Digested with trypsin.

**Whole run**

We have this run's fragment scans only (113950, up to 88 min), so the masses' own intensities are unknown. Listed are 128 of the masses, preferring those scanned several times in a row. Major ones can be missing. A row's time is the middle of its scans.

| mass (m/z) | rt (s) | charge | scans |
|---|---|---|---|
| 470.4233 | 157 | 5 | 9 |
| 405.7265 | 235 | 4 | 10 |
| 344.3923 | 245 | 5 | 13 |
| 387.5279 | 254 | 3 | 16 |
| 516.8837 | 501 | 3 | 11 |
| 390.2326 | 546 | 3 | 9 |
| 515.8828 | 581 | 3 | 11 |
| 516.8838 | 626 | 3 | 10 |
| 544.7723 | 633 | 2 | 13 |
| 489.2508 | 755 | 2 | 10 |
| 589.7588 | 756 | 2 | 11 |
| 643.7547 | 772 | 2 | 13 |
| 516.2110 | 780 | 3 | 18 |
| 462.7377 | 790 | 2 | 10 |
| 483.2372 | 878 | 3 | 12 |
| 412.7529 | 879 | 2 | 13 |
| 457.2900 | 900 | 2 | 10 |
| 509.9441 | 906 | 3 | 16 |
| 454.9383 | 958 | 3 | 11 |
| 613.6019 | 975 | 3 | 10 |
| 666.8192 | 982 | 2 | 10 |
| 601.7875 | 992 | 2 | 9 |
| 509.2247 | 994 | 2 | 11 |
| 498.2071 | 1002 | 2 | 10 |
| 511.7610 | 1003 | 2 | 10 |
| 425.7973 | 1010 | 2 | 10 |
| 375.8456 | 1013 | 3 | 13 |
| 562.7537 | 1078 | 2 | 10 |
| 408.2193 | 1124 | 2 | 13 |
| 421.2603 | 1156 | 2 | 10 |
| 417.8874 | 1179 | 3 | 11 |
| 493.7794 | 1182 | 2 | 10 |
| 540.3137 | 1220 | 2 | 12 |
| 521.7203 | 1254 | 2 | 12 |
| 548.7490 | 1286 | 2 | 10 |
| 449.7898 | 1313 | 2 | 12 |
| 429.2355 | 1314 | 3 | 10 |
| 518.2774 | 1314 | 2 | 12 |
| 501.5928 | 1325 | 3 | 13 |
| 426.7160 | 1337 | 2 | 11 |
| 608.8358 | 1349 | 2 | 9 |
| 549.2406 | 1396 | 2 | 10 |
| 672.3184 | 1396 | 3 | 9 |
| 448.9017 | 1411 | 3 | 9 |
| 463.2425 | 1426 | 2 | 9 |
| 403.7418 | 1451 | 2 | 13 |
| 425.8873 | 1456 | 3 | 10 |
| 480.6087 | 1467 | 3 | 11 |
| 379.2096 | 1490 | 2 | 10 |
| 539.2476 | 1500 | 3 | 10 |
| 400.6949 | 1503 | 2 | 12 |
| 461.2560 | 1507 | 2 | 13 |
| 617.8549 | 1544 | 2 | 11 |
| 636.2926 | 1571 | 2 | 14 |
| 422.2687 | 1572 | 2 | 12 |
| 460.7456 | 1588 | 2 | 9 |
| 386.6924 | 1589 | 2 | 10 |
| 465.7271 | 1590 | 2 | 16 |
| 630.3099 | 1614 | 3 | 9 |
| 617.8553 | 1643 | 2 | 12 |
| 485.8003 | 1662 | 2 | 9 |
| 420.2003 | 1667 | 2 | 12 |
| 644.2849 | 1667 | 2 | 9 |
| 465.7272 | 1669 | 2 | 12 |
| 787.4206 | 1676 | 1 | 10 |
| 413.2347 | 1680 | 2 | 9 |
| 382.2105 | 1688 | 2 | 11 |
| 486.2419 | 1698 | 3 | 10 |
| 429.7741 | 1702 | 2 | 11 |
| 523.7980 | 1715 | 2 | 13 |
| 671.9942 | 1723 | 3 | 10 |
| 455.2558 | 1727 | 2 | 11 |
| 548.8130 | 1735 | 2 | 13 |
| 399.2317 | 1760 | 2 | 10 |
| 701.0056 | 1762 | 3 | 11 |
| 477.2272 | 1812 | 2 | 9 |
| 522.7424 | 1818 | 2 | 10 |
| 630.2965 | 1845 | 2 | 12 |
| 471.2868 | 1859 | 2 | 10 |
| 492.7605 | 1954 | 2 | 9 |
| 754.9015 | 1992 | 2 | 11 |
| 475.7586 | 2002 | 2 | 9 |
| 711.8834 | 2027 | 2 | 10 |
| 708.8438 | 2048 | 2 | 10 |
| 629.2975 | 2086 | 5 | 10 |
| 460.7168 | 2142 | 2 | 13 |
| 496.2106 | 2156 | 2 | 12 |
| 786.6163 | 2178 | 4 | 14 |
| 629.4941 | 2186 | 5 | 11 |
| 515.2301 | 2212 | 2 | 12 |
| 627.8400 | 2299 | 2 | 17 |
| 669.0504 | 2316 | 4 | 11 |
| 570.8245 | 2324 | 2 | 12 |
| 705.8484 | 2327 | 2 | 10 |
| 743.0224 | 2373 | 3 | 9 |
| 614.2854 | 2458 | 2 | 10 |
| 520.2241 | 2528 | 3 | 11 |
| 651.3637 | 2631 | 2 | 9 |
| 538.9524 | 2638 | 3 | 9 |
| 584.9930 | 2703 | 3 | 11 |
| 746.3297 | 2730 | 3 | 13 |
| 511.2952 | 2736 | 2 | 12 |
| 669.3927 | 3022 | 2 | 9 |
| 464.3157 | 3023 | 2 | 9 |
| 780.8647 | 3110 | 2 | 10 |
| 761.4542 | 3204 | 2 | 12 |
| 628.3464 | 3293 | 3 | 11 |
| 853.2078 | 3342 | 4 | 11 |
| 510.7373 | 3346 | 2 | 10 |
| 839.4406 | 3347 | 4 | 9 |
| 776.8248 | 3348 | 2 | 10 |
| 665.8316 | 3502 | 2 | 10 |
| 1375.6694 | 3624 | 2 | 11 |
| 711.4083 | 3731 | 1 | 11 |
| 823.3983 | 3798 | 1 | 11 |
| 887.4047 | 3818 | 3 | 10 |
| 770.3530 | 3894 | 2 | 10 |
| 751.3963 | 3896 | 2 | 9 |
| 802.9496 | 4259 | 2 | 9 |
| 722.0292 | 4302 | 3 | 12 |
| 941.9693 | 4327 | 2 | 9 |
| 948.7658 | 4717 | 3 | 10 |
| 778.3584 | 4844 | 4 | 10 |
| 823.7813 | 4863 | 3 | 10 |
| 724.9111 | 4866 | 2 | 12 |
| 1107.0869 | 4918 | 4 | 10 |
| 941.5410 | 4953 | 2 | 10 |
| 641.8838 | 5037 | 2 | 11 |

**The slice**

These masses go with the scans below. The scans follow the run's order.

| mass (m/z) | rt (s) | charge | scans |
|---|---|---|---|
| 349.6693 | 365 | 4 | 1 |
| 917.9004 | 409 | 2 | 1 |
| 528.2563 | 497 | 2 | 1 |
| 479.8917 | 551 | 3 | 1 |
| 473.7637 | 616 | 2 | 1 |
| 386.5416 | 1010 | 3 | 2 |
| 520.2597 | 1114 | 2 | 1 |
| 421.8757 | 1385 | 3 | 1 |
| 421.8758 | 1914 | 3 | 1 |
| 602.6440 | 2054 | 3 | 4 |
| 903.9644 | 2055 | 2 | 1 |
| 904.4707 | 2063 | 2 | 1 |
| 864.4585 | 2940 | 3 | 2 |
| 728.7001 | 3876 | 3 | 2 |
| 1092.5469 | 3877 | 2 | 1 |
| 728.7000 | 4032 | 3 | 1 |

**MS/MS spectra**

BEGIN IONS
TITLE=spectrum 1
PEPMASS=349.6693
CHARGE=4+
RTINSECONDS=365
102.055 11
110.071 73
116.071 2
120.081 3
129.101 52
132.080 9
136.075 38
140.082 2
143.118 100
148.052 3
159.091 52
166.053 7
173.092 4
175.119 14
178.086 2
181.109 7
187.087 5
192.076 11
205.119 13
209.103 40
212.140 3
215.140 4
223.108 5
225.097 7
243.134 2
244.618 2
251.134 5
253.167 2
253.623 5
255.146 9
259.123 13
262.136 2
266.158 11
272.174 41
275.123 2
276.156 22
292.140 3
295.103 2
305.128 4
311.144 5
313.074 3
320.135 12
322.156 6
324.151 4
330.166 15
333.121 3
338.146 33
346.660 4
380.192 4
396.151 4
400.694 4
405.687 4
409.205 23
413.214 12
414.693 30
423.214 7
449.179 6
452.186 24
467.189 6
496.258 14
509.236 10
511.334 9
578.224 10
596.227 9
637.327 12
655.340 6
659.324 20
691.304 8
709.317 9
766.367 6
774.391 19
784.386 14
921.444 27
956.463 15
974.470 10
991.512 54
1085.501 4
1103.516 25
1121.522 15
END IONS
Proposed sequence: AHENVWYSHPR
Probability correct: 0.99
Lower-ranked matches: nothing close
Ions assigned: 110.071 [H immonium], 159.091 [W immonium], 272.174 [y_2], 209.103 [b_2], 136.075 [Y immonium], 338.146 [b_3], 414.693 [y_6-NH3^2], 452.186 [b_4], 659.324 [y_5], 330.166 [y_5^2], 175.119 [y_1], 496.258 [y_4], 205.119 [y_3^2], 320.135 [b_3-H2O], 102.055 [E immonium], 255.146 [y_2-NH3], 225.097 [int. SH], 181.109 [a_2]

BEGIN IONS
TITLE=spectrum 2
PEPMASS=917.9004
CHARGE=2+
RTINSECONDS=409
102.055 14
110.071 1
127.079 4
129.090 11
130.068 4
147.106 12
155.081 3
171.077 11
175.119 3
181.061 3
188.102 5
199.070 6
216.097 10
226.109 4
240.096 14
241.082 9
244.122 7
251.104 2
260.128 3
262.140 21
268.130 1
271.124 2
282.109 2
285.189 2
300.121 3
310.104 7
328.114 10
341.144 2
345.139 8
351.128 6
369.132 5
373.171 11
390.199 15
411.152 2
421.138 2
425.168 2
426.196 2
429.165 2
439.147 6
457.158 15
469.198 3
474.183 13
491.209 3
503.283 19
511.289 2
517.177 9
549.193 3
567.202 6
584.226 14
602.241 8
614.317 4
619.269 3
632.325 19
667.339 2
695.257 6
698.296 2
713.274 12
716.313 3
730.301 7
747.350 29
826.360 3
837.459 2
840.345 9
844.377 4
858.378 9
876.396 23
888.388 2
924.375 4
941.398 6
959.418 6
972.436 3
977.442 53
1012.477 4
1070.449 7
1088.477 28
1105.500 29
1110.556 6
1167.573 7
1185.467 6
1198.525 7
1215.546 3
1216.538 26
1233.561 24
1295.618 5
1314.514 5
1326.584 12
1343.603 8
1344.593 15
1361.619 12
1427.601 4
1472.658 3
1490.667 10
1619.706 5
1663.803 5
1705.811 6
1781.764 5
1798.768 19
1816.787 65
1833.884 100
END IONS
Proposed sequence: QSEEQQQTEDELQDK
Probability correct: 0.99
Lower-ranked matches: nothing close
Ions assigned: 977.442 [y_8], 1105.500 [y_9], 747.350 [y_6], 1088.477 [y_9-NH3], 1216.538 [y_10-NH3], 1233.561 [y_10], 876.396 [y_7], 262.140 [y_2], 503.283 [y_4], 632.325 [y_5], 390.199 [y_3], 457.158 [b_4-NH3], 1344.593 [y_11-NH3], 584.226 [b_5-H2O], 102.055 [E immonium], 474.183 [b_4], 713.274 [b_6-NH3], 1361.619 [y_11], 373.171 [y_3-NH3], 216.097 [b_2], 1490.667 [y_12], 328.114 [b_3-NH3], 840.345 [b_7-H2O], 858.378 [y_7-H2O], 345.139 [b_3], 1343.603 [y_11-H2O], 602.241 [b_5], 730.301 [b_6], 1070.449 [b_9-H2O], 199.070 [b_2-NH3], 1185.467 [b_10-H2O], 941.398 [b_8-H2O], 188.102 [a_2], 1314.514 [b_11-H2O], 1619.706 [y_13], 614.317 [y_5-H2O], 1427.601 [b_12-H2O], 1215.546 [y_10-H2O], 1472.658 [y_12-H2O]

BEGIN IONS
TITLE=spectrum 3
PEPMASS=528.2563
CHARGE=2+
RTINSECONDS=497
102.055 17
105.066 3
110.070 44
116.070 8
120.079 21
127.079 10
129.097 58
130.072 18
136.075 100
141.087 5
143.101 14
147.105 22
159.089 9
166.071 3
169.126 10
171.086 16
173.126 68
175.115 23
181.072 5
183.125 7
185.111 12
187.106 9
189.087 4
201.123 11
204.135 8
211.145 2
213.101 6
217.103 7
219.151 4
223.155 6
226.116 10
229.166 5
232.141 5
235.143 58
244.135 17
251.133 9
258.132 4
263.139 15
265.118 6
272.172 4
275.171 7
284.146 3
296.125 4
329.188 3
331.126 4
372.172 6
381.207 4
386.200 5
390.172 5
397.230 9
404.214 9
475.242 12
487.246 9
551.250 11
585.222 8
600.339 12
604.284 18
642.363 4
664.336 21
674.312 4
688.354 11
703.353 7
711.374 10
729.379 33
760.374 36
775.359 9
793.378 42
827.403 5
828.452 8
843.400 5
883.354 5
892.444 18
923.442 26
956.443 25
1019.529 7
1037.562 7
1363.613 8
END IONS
Proposed sequence: VYELM(+15.99)EAGK
Probability correct: 0.99
Lower-ranked matches: nothing close
Ions assigned: 136.075 [Y immonium], 235.143 [a_2], 793.378 [y_7], 729.379 [y_7-CH4SO], 956.443 [y_8], 664.336 [y_6], 892.444 [y_8-CH4SO], 102.055 [E immonium], 263.139 [b_2], 600.339 [y_6-CH4SO], 551.250 [y_5], 187.106 [y_2-NH3], 775.359 [y_7-H2O], 404.214 [y_4], 204.135 [y_2], 275.171 [y_3], 386.200 [y_4-H2O], 390.172 [int. ELM(+15.99)]

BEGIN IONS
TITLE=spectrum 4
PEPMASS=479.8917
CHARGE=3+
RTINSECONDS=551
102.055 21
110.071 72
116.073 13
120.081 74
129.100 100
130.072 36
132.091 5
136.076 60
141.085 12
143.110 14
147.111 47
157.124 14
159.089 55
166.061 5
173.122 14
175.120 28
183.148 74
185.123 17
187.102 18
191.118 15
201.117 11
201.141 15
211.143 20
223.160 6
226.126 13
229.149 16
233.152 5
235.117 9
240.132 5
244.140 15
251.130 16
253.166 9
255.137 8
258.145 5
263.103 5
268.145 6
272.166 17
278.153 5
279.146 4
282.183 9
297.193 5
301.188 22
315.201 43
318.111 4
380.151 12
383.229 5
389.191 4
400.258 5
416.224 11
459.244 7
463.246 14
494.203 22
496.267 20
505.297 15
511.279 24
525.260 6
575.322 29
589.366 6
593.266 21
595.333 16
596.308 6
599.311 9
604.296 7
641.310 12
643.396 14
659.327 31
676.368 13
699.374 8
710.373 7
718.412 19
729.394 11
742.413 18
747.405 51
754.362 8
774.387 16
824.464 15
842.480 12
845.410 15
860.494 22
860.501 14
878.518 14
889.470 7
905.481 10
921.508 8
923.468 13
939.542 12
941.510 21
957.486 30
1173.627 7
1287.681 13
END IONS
Compared with scan 1, this peptide measures about 42.01 Da heavier. The peaks in common include scan 1's y_1, y_4 and y_5. Moved by the same mass: that scan's b_3 to 380.151, b_4 to 494.203.
Proposed sequence: (+42.01)-AHENVWYSHPR
Probability correct: 0.95
Lower-ranked matches: nothing close
Ions assigned: 110.071 [H immonium], 136.076 [Y immonium], 659.327 [y_5], 175.120 [y_1], 494.203 [b_4], 593.266 [b_5], 102.055 [E immonium], 496.267 [y_4], 845.410 [y_6], 380.151 [b_3], 641.310 [y_5-H2O]

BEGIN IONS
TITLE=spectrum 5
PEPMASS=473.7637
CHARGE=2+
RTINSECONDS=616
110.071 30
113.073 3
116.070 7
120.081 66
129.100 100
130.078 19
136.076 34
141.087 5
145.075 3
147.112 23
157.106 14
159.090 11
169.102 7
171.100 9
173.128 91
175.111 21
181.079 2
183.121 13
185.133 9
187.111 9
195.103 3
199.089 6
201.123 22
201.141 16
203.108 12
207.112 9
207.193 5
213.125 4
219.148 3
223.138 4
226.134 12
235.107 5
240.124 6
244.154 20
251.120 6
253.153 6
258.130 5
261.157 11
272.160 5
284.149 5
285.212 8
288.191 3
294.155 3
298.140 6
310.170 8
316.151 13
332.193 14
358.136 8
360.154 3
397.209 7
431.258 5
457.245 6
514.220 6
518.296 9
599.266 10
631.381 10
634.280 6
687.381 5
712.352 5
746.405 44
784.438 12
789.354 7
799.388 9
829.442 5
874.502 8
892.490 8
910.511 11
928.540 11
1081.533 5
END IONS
Proposed sequence: TVDLSVANK
Probability correct: 0.99
Lower-ranked matches: nothing close
Ions assigned: 173.128 [a_2], 746.405 [y_7], 147.112 [y_1], 201.123 [b_2], 332.193 [y_3], 316.151 [b_3], 261.157 [y_2], 631.381 [y_6], 518.296 [y_5], 298.140 [b_3-H2O], 431.258 [y_4]

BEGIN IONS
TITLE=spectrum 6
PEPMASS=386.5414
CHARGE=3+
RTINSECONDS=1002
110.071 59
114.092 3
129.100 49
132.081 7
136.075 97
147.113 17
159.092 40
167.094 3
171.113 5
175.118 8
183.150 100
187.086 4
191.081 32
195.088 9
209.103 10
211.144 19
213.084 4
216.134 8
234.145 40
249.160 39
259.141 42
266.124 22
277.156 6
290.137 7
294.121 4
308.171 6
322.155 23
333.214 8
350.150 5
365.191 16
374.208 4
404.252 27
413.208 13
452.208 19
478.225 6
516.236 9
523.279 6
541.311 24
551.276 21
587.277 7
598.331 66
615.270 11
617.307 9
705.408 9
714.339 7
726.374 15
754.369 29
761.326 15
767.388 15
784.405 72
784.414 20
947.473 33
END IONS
Proposed sequence: PLYWGHAVSK
Probability correct: 0.99
Lower-ranked matches: nothing close
Ions assigned: 183.150 [a_2], 136.075 [Y immonium], 598.331 [y_6], 110.071 [H immonium], 159.092 [W immonium], 234.145 [y_2], 249.160 [int. LY-CO], 947.473 [y_8], 754.369 [b_6], 404.252 [y_4], 541.311 [y_5], 322.155 [int. YW-CO], 266.124 [int. GHA], 784.414 [y_7], 211.144 [b_2], 452.208 [int. WGHA], 147.113 [y_1], 365.191 [int. GHAV], 767.388 [y_7-NH3], 726.374 [a_6], 413.208 [b_7^2], 209.103 [int. HA], 195.088 [int. GH], 617.307 [b_5], 333.214 [y_3], 216.134 [y_2-H2O], 277.156 [int. LY], 308.171 [int. HAV], 350.150 [int. YW], 171.113 [int. AV], 374.208 [b_3], 167.094 [int. GH-CO]

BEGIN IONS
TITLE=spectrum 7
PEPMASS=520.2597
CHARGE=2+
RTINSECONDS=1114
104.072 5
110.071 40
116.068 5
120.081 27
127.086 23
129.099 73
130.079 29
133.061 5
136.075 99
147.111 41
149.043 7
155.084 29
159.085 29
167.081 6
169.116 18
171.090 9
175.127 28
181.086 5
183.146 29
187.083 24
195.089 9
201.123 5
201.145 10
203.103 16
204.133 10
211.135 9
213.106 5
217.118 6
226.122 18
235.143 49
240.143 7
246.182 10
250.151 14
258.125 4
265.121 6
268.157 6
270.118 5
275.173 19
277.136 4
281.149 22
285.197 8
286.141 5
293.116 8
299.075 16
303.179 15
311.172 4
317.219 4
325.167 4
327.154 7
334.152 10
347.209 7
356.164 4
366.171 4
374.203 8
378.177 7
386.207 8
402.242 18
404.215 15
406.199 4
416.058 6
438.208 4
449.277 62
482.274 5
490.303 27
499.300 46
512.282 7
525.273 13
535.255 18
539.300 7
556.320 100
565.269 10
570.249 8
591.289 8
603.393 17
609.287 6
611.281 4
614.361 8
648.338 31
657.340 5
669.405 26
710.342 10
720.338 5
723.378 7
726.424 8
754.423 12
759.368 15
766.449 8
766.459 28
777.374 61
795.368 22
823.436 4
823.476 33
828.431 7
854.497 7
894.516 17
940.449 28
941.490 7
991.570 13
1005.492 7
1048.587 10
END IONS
Relative to scan 3, the neutral mass is about 15.99 Da lighter. The peaks in common include that scan's y_2, y_3 and y_4. Shifted by that mass: scan 3's y_5 to 535.255, y_6 to 648.338, y_7 to 777.374, y_8 to 940.449.
Proposed sequence: VYELMEAGK
Probability correct: 0.99
Lower-ranked matches: nothing close
Ions assigned: 136.075 [Y immonium], 777.374 [y_7], 235.143 [a_2], 147.111 [y_1], 648.338 [y_6], 940.449 [y_8], 275.173 [y_3], 535.255 [y_5], 759.368 [y_7-H2O], 404.215 [y_4], 204.133 [y_2], 386.207 [y_4-H2O], 406.199 [int. YEL]
Probable co-eluting peptide: GETGPAGPAGPIGPVGAR (3+), giving 303.179 [y_3], 499.300 [y_5], 556.320 [y_6], 570.249 [b_7], 669.405 [y_7], 766.459 [y_8], 795.368 [b_10], 823.476 [y_9], 894.516 [y_10], 991.570 [y_11], 1048.587 [y_12]

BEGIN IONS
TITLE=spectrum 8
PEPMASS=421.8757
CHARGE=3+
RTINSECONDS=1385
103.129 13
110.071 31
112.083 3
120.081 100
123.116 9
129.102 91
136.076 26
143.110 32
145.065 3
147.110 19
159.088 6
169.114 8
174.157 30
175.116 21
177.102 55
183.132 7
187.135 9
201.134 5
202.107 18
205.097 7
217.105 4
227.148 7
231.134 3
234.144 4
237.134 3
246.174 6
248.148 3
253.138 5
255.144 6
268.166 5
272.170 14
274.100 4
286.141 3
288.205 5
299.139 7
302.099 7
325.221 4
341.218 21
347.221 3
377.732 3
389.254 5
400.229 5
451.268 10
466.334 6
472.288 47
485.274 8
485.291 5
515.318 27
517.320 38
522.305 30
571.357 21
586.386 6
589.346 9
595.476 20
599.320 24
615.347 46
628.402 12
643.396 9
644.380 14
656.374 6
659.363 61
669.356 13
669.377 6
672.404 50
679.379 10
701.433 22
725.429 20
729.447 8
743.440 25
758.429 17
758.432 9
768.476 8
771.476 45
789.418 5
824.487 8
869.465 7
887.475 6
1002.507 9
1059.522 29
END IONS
Proposed sequence: GFGDEVHAYLR
Probability correct: 0.99
Lower-ranked matches: nothing close
Ions assigned: 120.081 [F immonium], 659.363 [y_5], 177.102 [a_2], 110.071 [H immonium], 522.305 [y_4], 1059.522 [y_9], 136.076 [Y immonium], 175.116 [y_1], 758.429 [y_6], 451.268 [y_3], 1002.507 [y_8], 205.097 [b_2], 302.099 [int. GDE], 869.465 [y_7-H2O], 887.475 [y_7], 253.138 [y_4-NH3^2], 288.205 [y_2]

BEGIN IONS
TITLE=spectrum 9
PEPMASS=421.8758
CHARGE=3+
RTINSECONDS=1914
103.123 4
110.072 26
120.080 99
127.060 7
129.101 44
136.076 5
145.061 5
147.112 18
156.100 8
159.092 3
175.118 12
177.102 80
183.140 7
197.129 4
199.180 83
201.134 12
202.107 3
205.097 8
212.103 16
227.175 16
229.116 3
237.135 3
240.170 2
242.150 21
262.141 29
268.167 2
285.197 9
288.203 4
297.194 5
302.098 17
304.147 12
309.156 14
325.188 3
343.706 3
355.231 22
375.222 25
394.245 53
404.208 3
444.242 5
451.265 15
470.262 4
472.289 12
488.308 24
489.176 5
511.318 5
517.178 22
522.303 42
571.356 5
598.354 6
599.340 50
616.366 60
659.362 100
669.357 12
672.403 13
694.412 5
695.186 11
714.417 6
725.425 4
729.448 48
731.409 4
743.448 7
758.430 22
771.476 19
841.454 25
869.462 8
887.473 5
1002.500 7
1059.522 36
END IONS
The same precursor as scan 8, but 9 min later. Shared peaks include that scan's y_2, y_3, y_4, y_5, y_6, y_7, y_8 and y_9.
Proposed sequence: GFGDEVHAYLR
Probability correct: 0.99
Lower-ranked matches: nothing close
Ions assigned: 659.362 [y_5], 120.080 [F immonium], 177.102 [a_2], 522.303 [y_4], 1059.522 [y_9], 110.072 [H immonium], 758.430 [y_6], 302.098 [int. GDE], 451.265 [y_3], 175.118 [y_1], 869.462 [y_7-H2O], 205.097 [b_2], 1002.500 [y_8], 444.242 [y_7^2], 887.473 [y_7], 136.076 [Y immonium], 288.203 [y_2]

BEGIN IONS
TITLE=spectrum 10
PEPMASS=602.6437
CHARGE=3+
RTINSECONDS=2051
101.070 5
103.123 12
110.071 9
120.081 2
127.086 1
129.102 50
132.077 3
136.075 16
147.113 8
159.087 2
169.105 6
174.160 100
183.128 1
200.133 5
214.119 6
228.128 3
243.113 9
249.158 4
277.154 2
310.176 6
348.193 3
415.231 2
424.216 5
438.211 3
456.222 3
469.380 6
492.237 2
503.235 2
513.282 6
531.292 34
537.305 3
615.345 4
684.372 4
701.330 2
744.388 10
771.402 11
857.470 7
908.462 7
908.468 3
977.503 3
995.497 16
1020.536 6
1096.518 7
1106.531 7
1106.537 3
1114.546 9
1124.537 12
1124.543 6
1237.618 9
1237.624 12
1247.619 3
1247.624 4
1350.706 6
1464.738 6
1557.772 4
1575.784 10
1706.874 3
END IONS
Proposed sequence: VNQNLLESHSFINYK
Probability correct: 0.99
Lower-ranked matches: nothing close
Ions assigned: 129.102 [y_1-H2O], 136.075 [Y immonium], 995.497 [y_8], 1124.537 [y_9], 1237.624 [y_10], 771.402 [y_6], 1575.784 [y_13-NH3], 110.071 [H immonium], 147.113 [y_1], 1106.531 [y_9-H2O], 908.462 [y_7], 1350.706 [y_11], 1464.738 [y_12], 214.119 [b_2], 310.176 [y_2], 424.216 [y_3], 101.070 [Q immonium], 684.372 [y_5], 438.211 [b_4-H2O], 456.222 [b_4], 537.305 [y_4], 348.193 [int. SFI], 120.081 [F immonium]

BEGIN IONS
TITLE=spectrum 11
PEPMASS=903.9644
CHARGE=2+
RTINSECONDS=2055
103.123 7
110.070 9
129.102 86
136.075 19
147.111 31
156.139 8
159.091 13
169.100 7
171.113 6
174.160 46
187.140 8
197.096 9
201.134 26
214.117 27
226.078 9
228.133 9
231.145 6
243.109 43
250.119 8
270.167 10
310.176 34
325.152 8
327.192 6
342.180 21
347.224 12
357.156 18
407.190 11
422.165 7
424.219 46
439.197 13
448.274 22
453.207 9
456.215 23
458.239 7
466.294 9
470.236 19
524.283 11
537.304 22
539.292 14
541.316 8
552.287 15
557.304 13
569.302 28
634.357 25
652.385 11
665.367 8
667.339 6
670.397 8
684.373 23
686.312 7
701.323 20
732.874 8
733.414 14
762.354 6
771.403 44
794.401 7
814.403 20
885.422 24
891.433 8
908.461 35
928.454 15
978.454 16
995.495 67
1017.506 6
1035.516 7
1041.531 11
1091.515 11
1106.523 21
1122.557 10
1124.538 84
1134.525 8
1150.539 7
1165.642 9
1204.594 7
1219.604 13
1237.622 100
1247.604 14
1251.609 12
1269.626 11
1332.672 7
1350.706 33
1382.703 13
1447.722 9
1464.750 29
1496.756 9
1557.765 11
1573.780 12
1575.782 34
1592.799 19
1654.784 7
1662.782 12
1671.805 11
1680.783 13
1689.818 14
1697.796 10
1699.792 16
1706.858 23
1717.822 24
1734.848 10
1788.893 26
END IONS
Proposed sequence: VNQNLLESHSFINYK selected as M+1
Probability correct: 0.99
Lower-ranked matches: nothing close
Ions assigned: 1237.622 [y_10], 129.102 [y_1-H2O], 1124.538 [y_9], 995.495 [y_8], 424.219 [y_3], 771.403 [y_6], 243.109 [int. NQ], 908.461 [y_7], 310.176 [y_2], 1575.782 [y_13-NH3], 1350.706 [y_11], 147.111 [y_1], 1464.750 [y_12], 569.302 [b_5], 214.117 [b_2], 456.215 [b_4], 1706.858 [y_14], 684.373 [y_5], 537.304 [y_4], 342.180 [b_3], 1106.523 [y_9-H2O], 470.236 [int. NQNL], 1592.799 [y_13], 136.075 [Y immonium], 978.454 [y_8-NH3], 1689.818 [y_14-NH3], 1382.703 [b_12], 1219.604 [y_10-H2O], 439.197 [b_4-NH3], 1251.609 [b_11-H2O], 407.190 [y_3-NH3], 1269.626 [b_11], 1122.557 [b_10], 1496.756 [b_13], 1447.722 [y_12-NH3], 110.070 [H immonium], 228.133 [int. NL], 197.096 [b_2-NH3], 325.152 [b_3-NH3], 665.367 [b_6-NH3], 732.874 [y_12^2], 891.433 [y_7-NH3], 794.401 [b_7-NH3], 1035.516 [b_9], 667.339 [y_5-NH3], 1017.506 [b_9-H2O]

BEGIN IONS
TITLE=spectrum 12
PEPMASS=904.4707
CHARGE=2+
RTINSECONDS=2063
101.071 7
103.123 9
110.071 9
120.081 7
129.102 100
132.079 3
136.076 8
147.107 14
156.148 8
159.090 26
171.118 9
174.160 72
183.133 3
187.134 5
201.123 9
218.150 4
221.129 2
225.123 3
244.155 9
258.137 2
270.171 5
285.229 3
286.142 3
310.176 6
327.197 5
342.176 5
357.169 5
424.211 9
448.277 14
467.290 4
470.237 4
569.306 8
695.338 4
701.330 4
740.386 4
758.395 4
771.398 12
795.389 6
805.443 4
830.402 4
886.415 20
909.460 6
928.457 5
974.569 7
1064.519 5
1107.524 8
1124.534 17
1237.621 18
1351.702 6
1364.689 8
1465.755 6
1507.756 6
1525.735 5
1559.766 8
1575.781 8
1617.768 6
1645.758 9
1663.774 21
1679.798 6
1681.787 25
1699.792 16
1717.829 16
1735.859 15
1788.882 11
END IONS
Proposed sequence: VNQNLLESHSFINYK selected as M+2
Probability correct: 0.99
Lower-ranked matches: nothing close
Ions assigned: 129.102 [y_1-H2O], 1237.621 [y_10], 1124.534 [y_9], 771.398 [y_6], 110.071 [H immonium], 424.211 [y_3], 1107.524 [y_9-NH3], 136.076 [Y immonium], 1575.781 [y_13-NH3], 1364.689 [b_12-H2O], 569.306 [b_5], 120.081 [F immonium], 101.071 [Q immonium], 310.176 [y_2], 342.176 [b_3], 830.402 [b_14^2]

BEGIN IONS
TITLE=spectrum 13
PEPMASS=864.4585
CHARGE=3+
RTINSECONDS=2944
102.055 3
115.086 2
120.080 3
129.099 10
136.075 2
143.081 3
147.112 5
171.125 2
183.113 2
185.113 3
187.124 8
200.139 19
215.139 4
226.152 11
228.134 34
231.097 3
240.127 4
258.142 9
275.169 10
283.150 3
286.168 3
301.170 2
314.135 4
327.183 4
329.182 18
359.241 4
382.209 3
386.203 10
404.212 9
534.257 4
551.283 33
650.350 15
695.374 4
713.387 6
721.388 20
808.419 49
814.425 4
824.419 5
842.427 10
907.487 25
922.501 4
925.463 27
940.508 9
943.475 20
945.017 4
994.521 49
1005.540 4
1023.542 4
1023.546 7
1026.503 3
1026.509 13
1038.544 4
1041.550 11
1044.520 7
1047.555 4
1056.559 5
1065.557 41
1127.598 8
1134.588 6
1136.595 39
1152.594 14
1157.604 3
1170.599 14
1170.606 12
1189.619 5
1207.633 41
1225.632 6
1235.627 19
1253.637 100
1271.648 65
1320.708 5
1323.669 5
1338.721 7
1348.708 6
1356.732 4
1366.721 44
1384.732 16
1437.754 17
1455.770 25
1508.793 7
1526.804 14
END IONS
Proposed sequence: NLTPKPTSTTETIAAASVSAVFEQK
Probability correct: 0.99
Lower-ranked matches: nothing close
Ions assigned: 1253.637 [b_12-H2O], 1271.648 [b_12], 994.521 [y_9], 808.419 [y_7], 1366.721 [b_13-H2O], 1065.557 [y_10], 1207.633 [y_12], 1136.595 [y_11], 228.134 [b_2], 551.283 [y_4], 1455.770 [b_14], 907.487 [y_8], 721.388 [y_6], 200.139 [a_2], 329.182 [b_3], 1437.754 [b_14-H2O], 1384.732 [b_13], 650.350 [y_5], 1152.594 [b_11-H2O], 1170.599 [b_11], 1526.804 [b_15], 1041.550 [b_10], 275.169 [y_2], 386.203 [y_3-H2O], 258.142 [y_2-NH3], 404.212 [y_3], 940.508 [b_9], 1023.546 [b_10-H2O], 1508.793 [b_15-H2O], 1189.619 [y_12-H2O], 147.112 [y_1], 1320.708 [y_13], 534.257 [y_4-NH3], 215.139 [int. LT], 1047.555 [y_10-H2O], 1356.732 [a_13], 922.501 [b_9-H2O], 143.081 [int. AA], 102.055 [E immonium], 120.080 [F immonium], 231.097 [int. TE], 115.086 [int. AA-CO]

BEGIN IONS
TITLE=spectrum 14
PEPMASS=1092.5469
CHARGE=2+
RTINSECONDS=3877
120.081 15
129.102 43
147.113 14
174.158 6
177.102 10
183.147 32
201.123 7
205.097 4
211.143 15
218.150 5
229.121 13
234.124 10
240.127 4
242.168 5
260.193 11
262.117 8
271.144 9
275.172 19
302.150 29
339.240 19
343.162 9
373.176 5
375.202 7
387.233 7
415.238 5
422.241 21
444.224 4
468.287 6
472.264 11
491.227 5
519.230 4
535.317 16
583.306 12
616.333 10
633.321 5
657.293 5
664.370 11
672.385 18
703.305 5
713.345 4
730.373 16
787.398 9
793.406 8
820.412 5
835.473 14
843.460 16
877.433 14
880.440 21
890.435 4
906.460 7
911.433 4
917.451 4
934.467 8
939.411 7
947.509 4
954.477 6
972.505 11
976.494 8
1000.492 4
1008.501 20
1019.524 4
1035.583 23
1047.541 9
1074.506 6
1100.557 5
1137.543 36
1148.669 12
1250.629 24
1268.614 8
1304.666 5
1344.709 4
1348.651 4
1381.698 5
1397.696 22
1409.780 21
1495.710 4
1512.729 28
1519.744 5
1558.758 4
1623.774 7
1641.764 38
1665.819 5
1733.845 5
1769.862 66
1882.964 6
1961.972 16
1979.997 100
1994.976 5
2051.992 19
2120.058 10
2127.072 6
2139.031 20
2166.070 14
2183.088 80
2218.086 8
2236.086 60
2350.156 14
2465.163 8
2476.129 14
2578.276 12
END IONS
Proposed sequence: GFPIKEDFLEQSEELFGAK
Probability correct: 0.99
Lower-ranked matches: nothing close
Ions assigned: 1979.997 [y_17], 1769.862 [y_15], 129.102 [y_1-H2O], 1641.764 [y_14], 1137.543 [y_10], 302.150 [b_3], 1512.729 [y_13], 1250.629 [y_11], 1397.696 [y_12], 880.440 [y_8], 422.241 [y_4], 1008.501 [y_9], 339.240 [int. PIK], 275.172 [y_3], 730.373 [int. PIKEDF], 1961.972 [y_17-H2O], 211.143 [int. PI], 120.081 [F immonium], 147.113 [y_1], 583.306 [int. PIKED], 664.370 [y_6], 177.102 [a_2], 1047.541 [b_9], 787.398 [b_7], 793.406 [y_7], 934.467 [b_8], 1623.774 [y_14-H2O], 201.123 [y_2-NH3], 2127.072 [y_18], 1882.964 [y_16], 415.238 [b_4], 1304.666 [b_11], 218.150 [y_2], 205.097 [b_2], 917.451 [b_8-NH3], 1495.710 [y_13-NH3]

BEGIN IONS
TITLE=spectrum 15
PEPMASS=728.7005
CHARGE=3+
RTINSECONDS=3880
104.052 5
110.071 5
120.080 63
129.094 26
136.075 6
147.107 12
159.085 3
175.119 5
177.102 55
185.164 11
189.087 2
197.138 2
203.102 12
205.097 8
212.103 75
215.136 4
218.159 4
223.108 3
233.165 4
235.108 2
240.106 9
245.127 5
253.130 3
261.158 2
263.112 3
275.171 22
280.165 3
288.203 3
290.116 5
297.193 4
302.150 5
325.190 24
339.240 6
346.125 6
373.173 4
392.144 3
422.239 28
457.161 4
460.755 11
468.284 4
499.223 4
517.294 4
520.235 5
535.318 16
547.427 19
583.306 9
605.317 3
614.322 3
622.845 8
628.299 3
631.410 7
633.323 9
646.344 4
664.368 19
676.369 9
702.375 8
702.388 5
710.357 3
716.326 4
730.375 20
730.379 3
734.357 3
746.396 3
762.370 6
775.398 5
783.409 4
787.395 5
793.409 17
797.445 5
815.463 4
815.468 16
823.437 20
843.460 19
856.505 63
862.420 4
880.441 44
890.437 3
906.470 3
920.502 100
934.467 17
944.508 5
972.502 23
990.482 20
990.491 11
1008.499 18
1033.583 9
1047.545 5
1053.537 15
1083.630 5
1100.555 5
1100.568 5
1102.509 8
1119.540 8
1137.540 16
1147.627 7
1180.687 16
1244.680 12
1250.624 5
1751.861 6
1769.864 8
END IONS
The same neutral mass as scan 14, at another charge and at about the same time. Recurring here: scan 14's y_4, y_6, y_7, y_8, y_9, y_10, y_11 and y_15.
Proposed sequence: GFPIKEDFLEQSEELFGAK
Probability correct: 0.99
Lower-ranked matches: nothing close
Ions assigned: 120.080 [F immonium], 177.102 [a_2], 880.441 [y_8], 422.239 [y_4], 275.171 [y_3], 730.375 [int. PIKEDF], 664.368 [y_6], 1008.499 [y_9], 793.409 [y_7], 934.467 [b_8], 535.318 [y_5], 1137.540 [y_10], 990.491 [y_17^2], 583.306 [int. PIKED], 1119.540 [y_10-H2O], 205.097 [b_2], 1769.864 [y_15], 346.125 [int. SEE], 1751.861 [y_15-H2O], 339.240 [int. PIK], 1047.545 [b_9], 1250.624 [y_11], 787.395 [b_7], 302.150 [b_3], 775.398 [y_7-H2O], 373.173 [int. KED], 468.284 [int. PIKE], 392.144 [int. EDF], 906.470 [a_8]

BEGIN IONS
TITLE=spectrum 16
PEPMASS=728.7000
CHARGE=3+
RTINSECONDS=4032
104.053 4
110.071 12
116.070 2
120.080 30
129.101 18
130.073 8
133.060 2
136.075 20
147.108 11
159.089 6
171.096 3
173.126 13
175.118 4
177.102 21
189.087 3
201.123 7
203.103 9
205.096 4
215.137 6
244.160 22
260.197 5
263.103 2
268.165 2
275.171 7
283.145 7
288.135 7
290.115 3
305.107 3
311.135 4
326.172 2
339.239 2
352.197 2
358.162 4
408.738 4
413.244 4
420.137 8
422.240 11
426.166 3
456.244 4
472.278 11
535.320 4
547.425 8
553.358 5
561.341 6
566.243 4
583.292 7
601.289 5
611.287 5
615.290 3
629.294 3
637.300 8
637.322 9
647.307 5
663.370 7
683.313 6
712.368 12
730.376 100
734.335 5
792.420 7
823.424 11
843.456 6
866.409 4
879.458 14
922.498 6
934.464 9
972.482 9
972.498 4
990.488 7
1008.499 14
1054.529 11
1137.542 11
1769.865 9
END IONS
Same neutral mass as scan 14, in a different charge state, but 3 min later. The peaks in common include that scan's b_2, b_8, y_3, y_4, y_9, y_10 and y_15.
Proposed sequence: GFPIKEDFLEQSEELFGAK
Probability correct: 0.65
Lower-ranked matches: GFPIKEDFLEQSEQLFGAK selected as M+1 (0.25)
Ions assigned under the best match: 730.376 [int. PIKEDF], 120.080 [F immonium], 177.102 [a_2], 129.101 [y_1-H2O], 1008.499 [y_9], 422.240 [y_4], 1137.542 [y_10], 934.464 [b_8], 1769.865 [y_15], 275.171 [y_3], 201.123 [y_2-NH3], 205.096 [b_2], 535.320 [y_5], 268.165 [y_5^2], 339.239 [int. PIK]

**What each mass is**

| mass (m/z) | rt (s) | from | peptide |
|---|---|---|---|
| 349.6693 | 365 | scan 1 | AHENVWYSHPR |
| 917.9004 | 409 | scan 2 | QSEEQQQTEDELQDK |
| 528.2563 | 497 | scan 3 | VYELM(+15.99)EAGK |
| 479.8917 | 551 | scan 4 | (+42.01)-AHENVWYSHPR |
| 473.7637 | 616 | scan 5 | TVDLSVANK |
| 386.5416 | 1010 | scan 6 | PLYWGHAVSK |
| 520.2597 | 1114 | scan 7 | VYELMEAGK |
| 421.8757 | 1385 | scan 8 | GFGDEVHAYLR |
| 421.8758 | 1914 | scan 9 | GFGDEVHAYLR |
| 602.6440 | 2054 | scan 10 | VNQNLLESHSFINYK |
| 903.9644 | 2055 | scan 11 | VNQNLLESHSFINYK selected as M+1 |
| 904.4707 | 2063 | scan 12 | VNQNLLESHSFINYK selected as M+2 |
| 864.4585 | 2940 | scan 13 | NLTPKPTSTTETIAAASVSAVFEQK |
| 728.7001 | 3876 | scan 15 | GFPIKEDFLEQSEELFGAK |
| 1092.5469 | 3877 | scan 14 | GFPIKEDFLEQSEELFGAK |
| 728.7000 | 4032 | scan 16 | GFPIKEDFLEQSEELFGAK (uncertain) |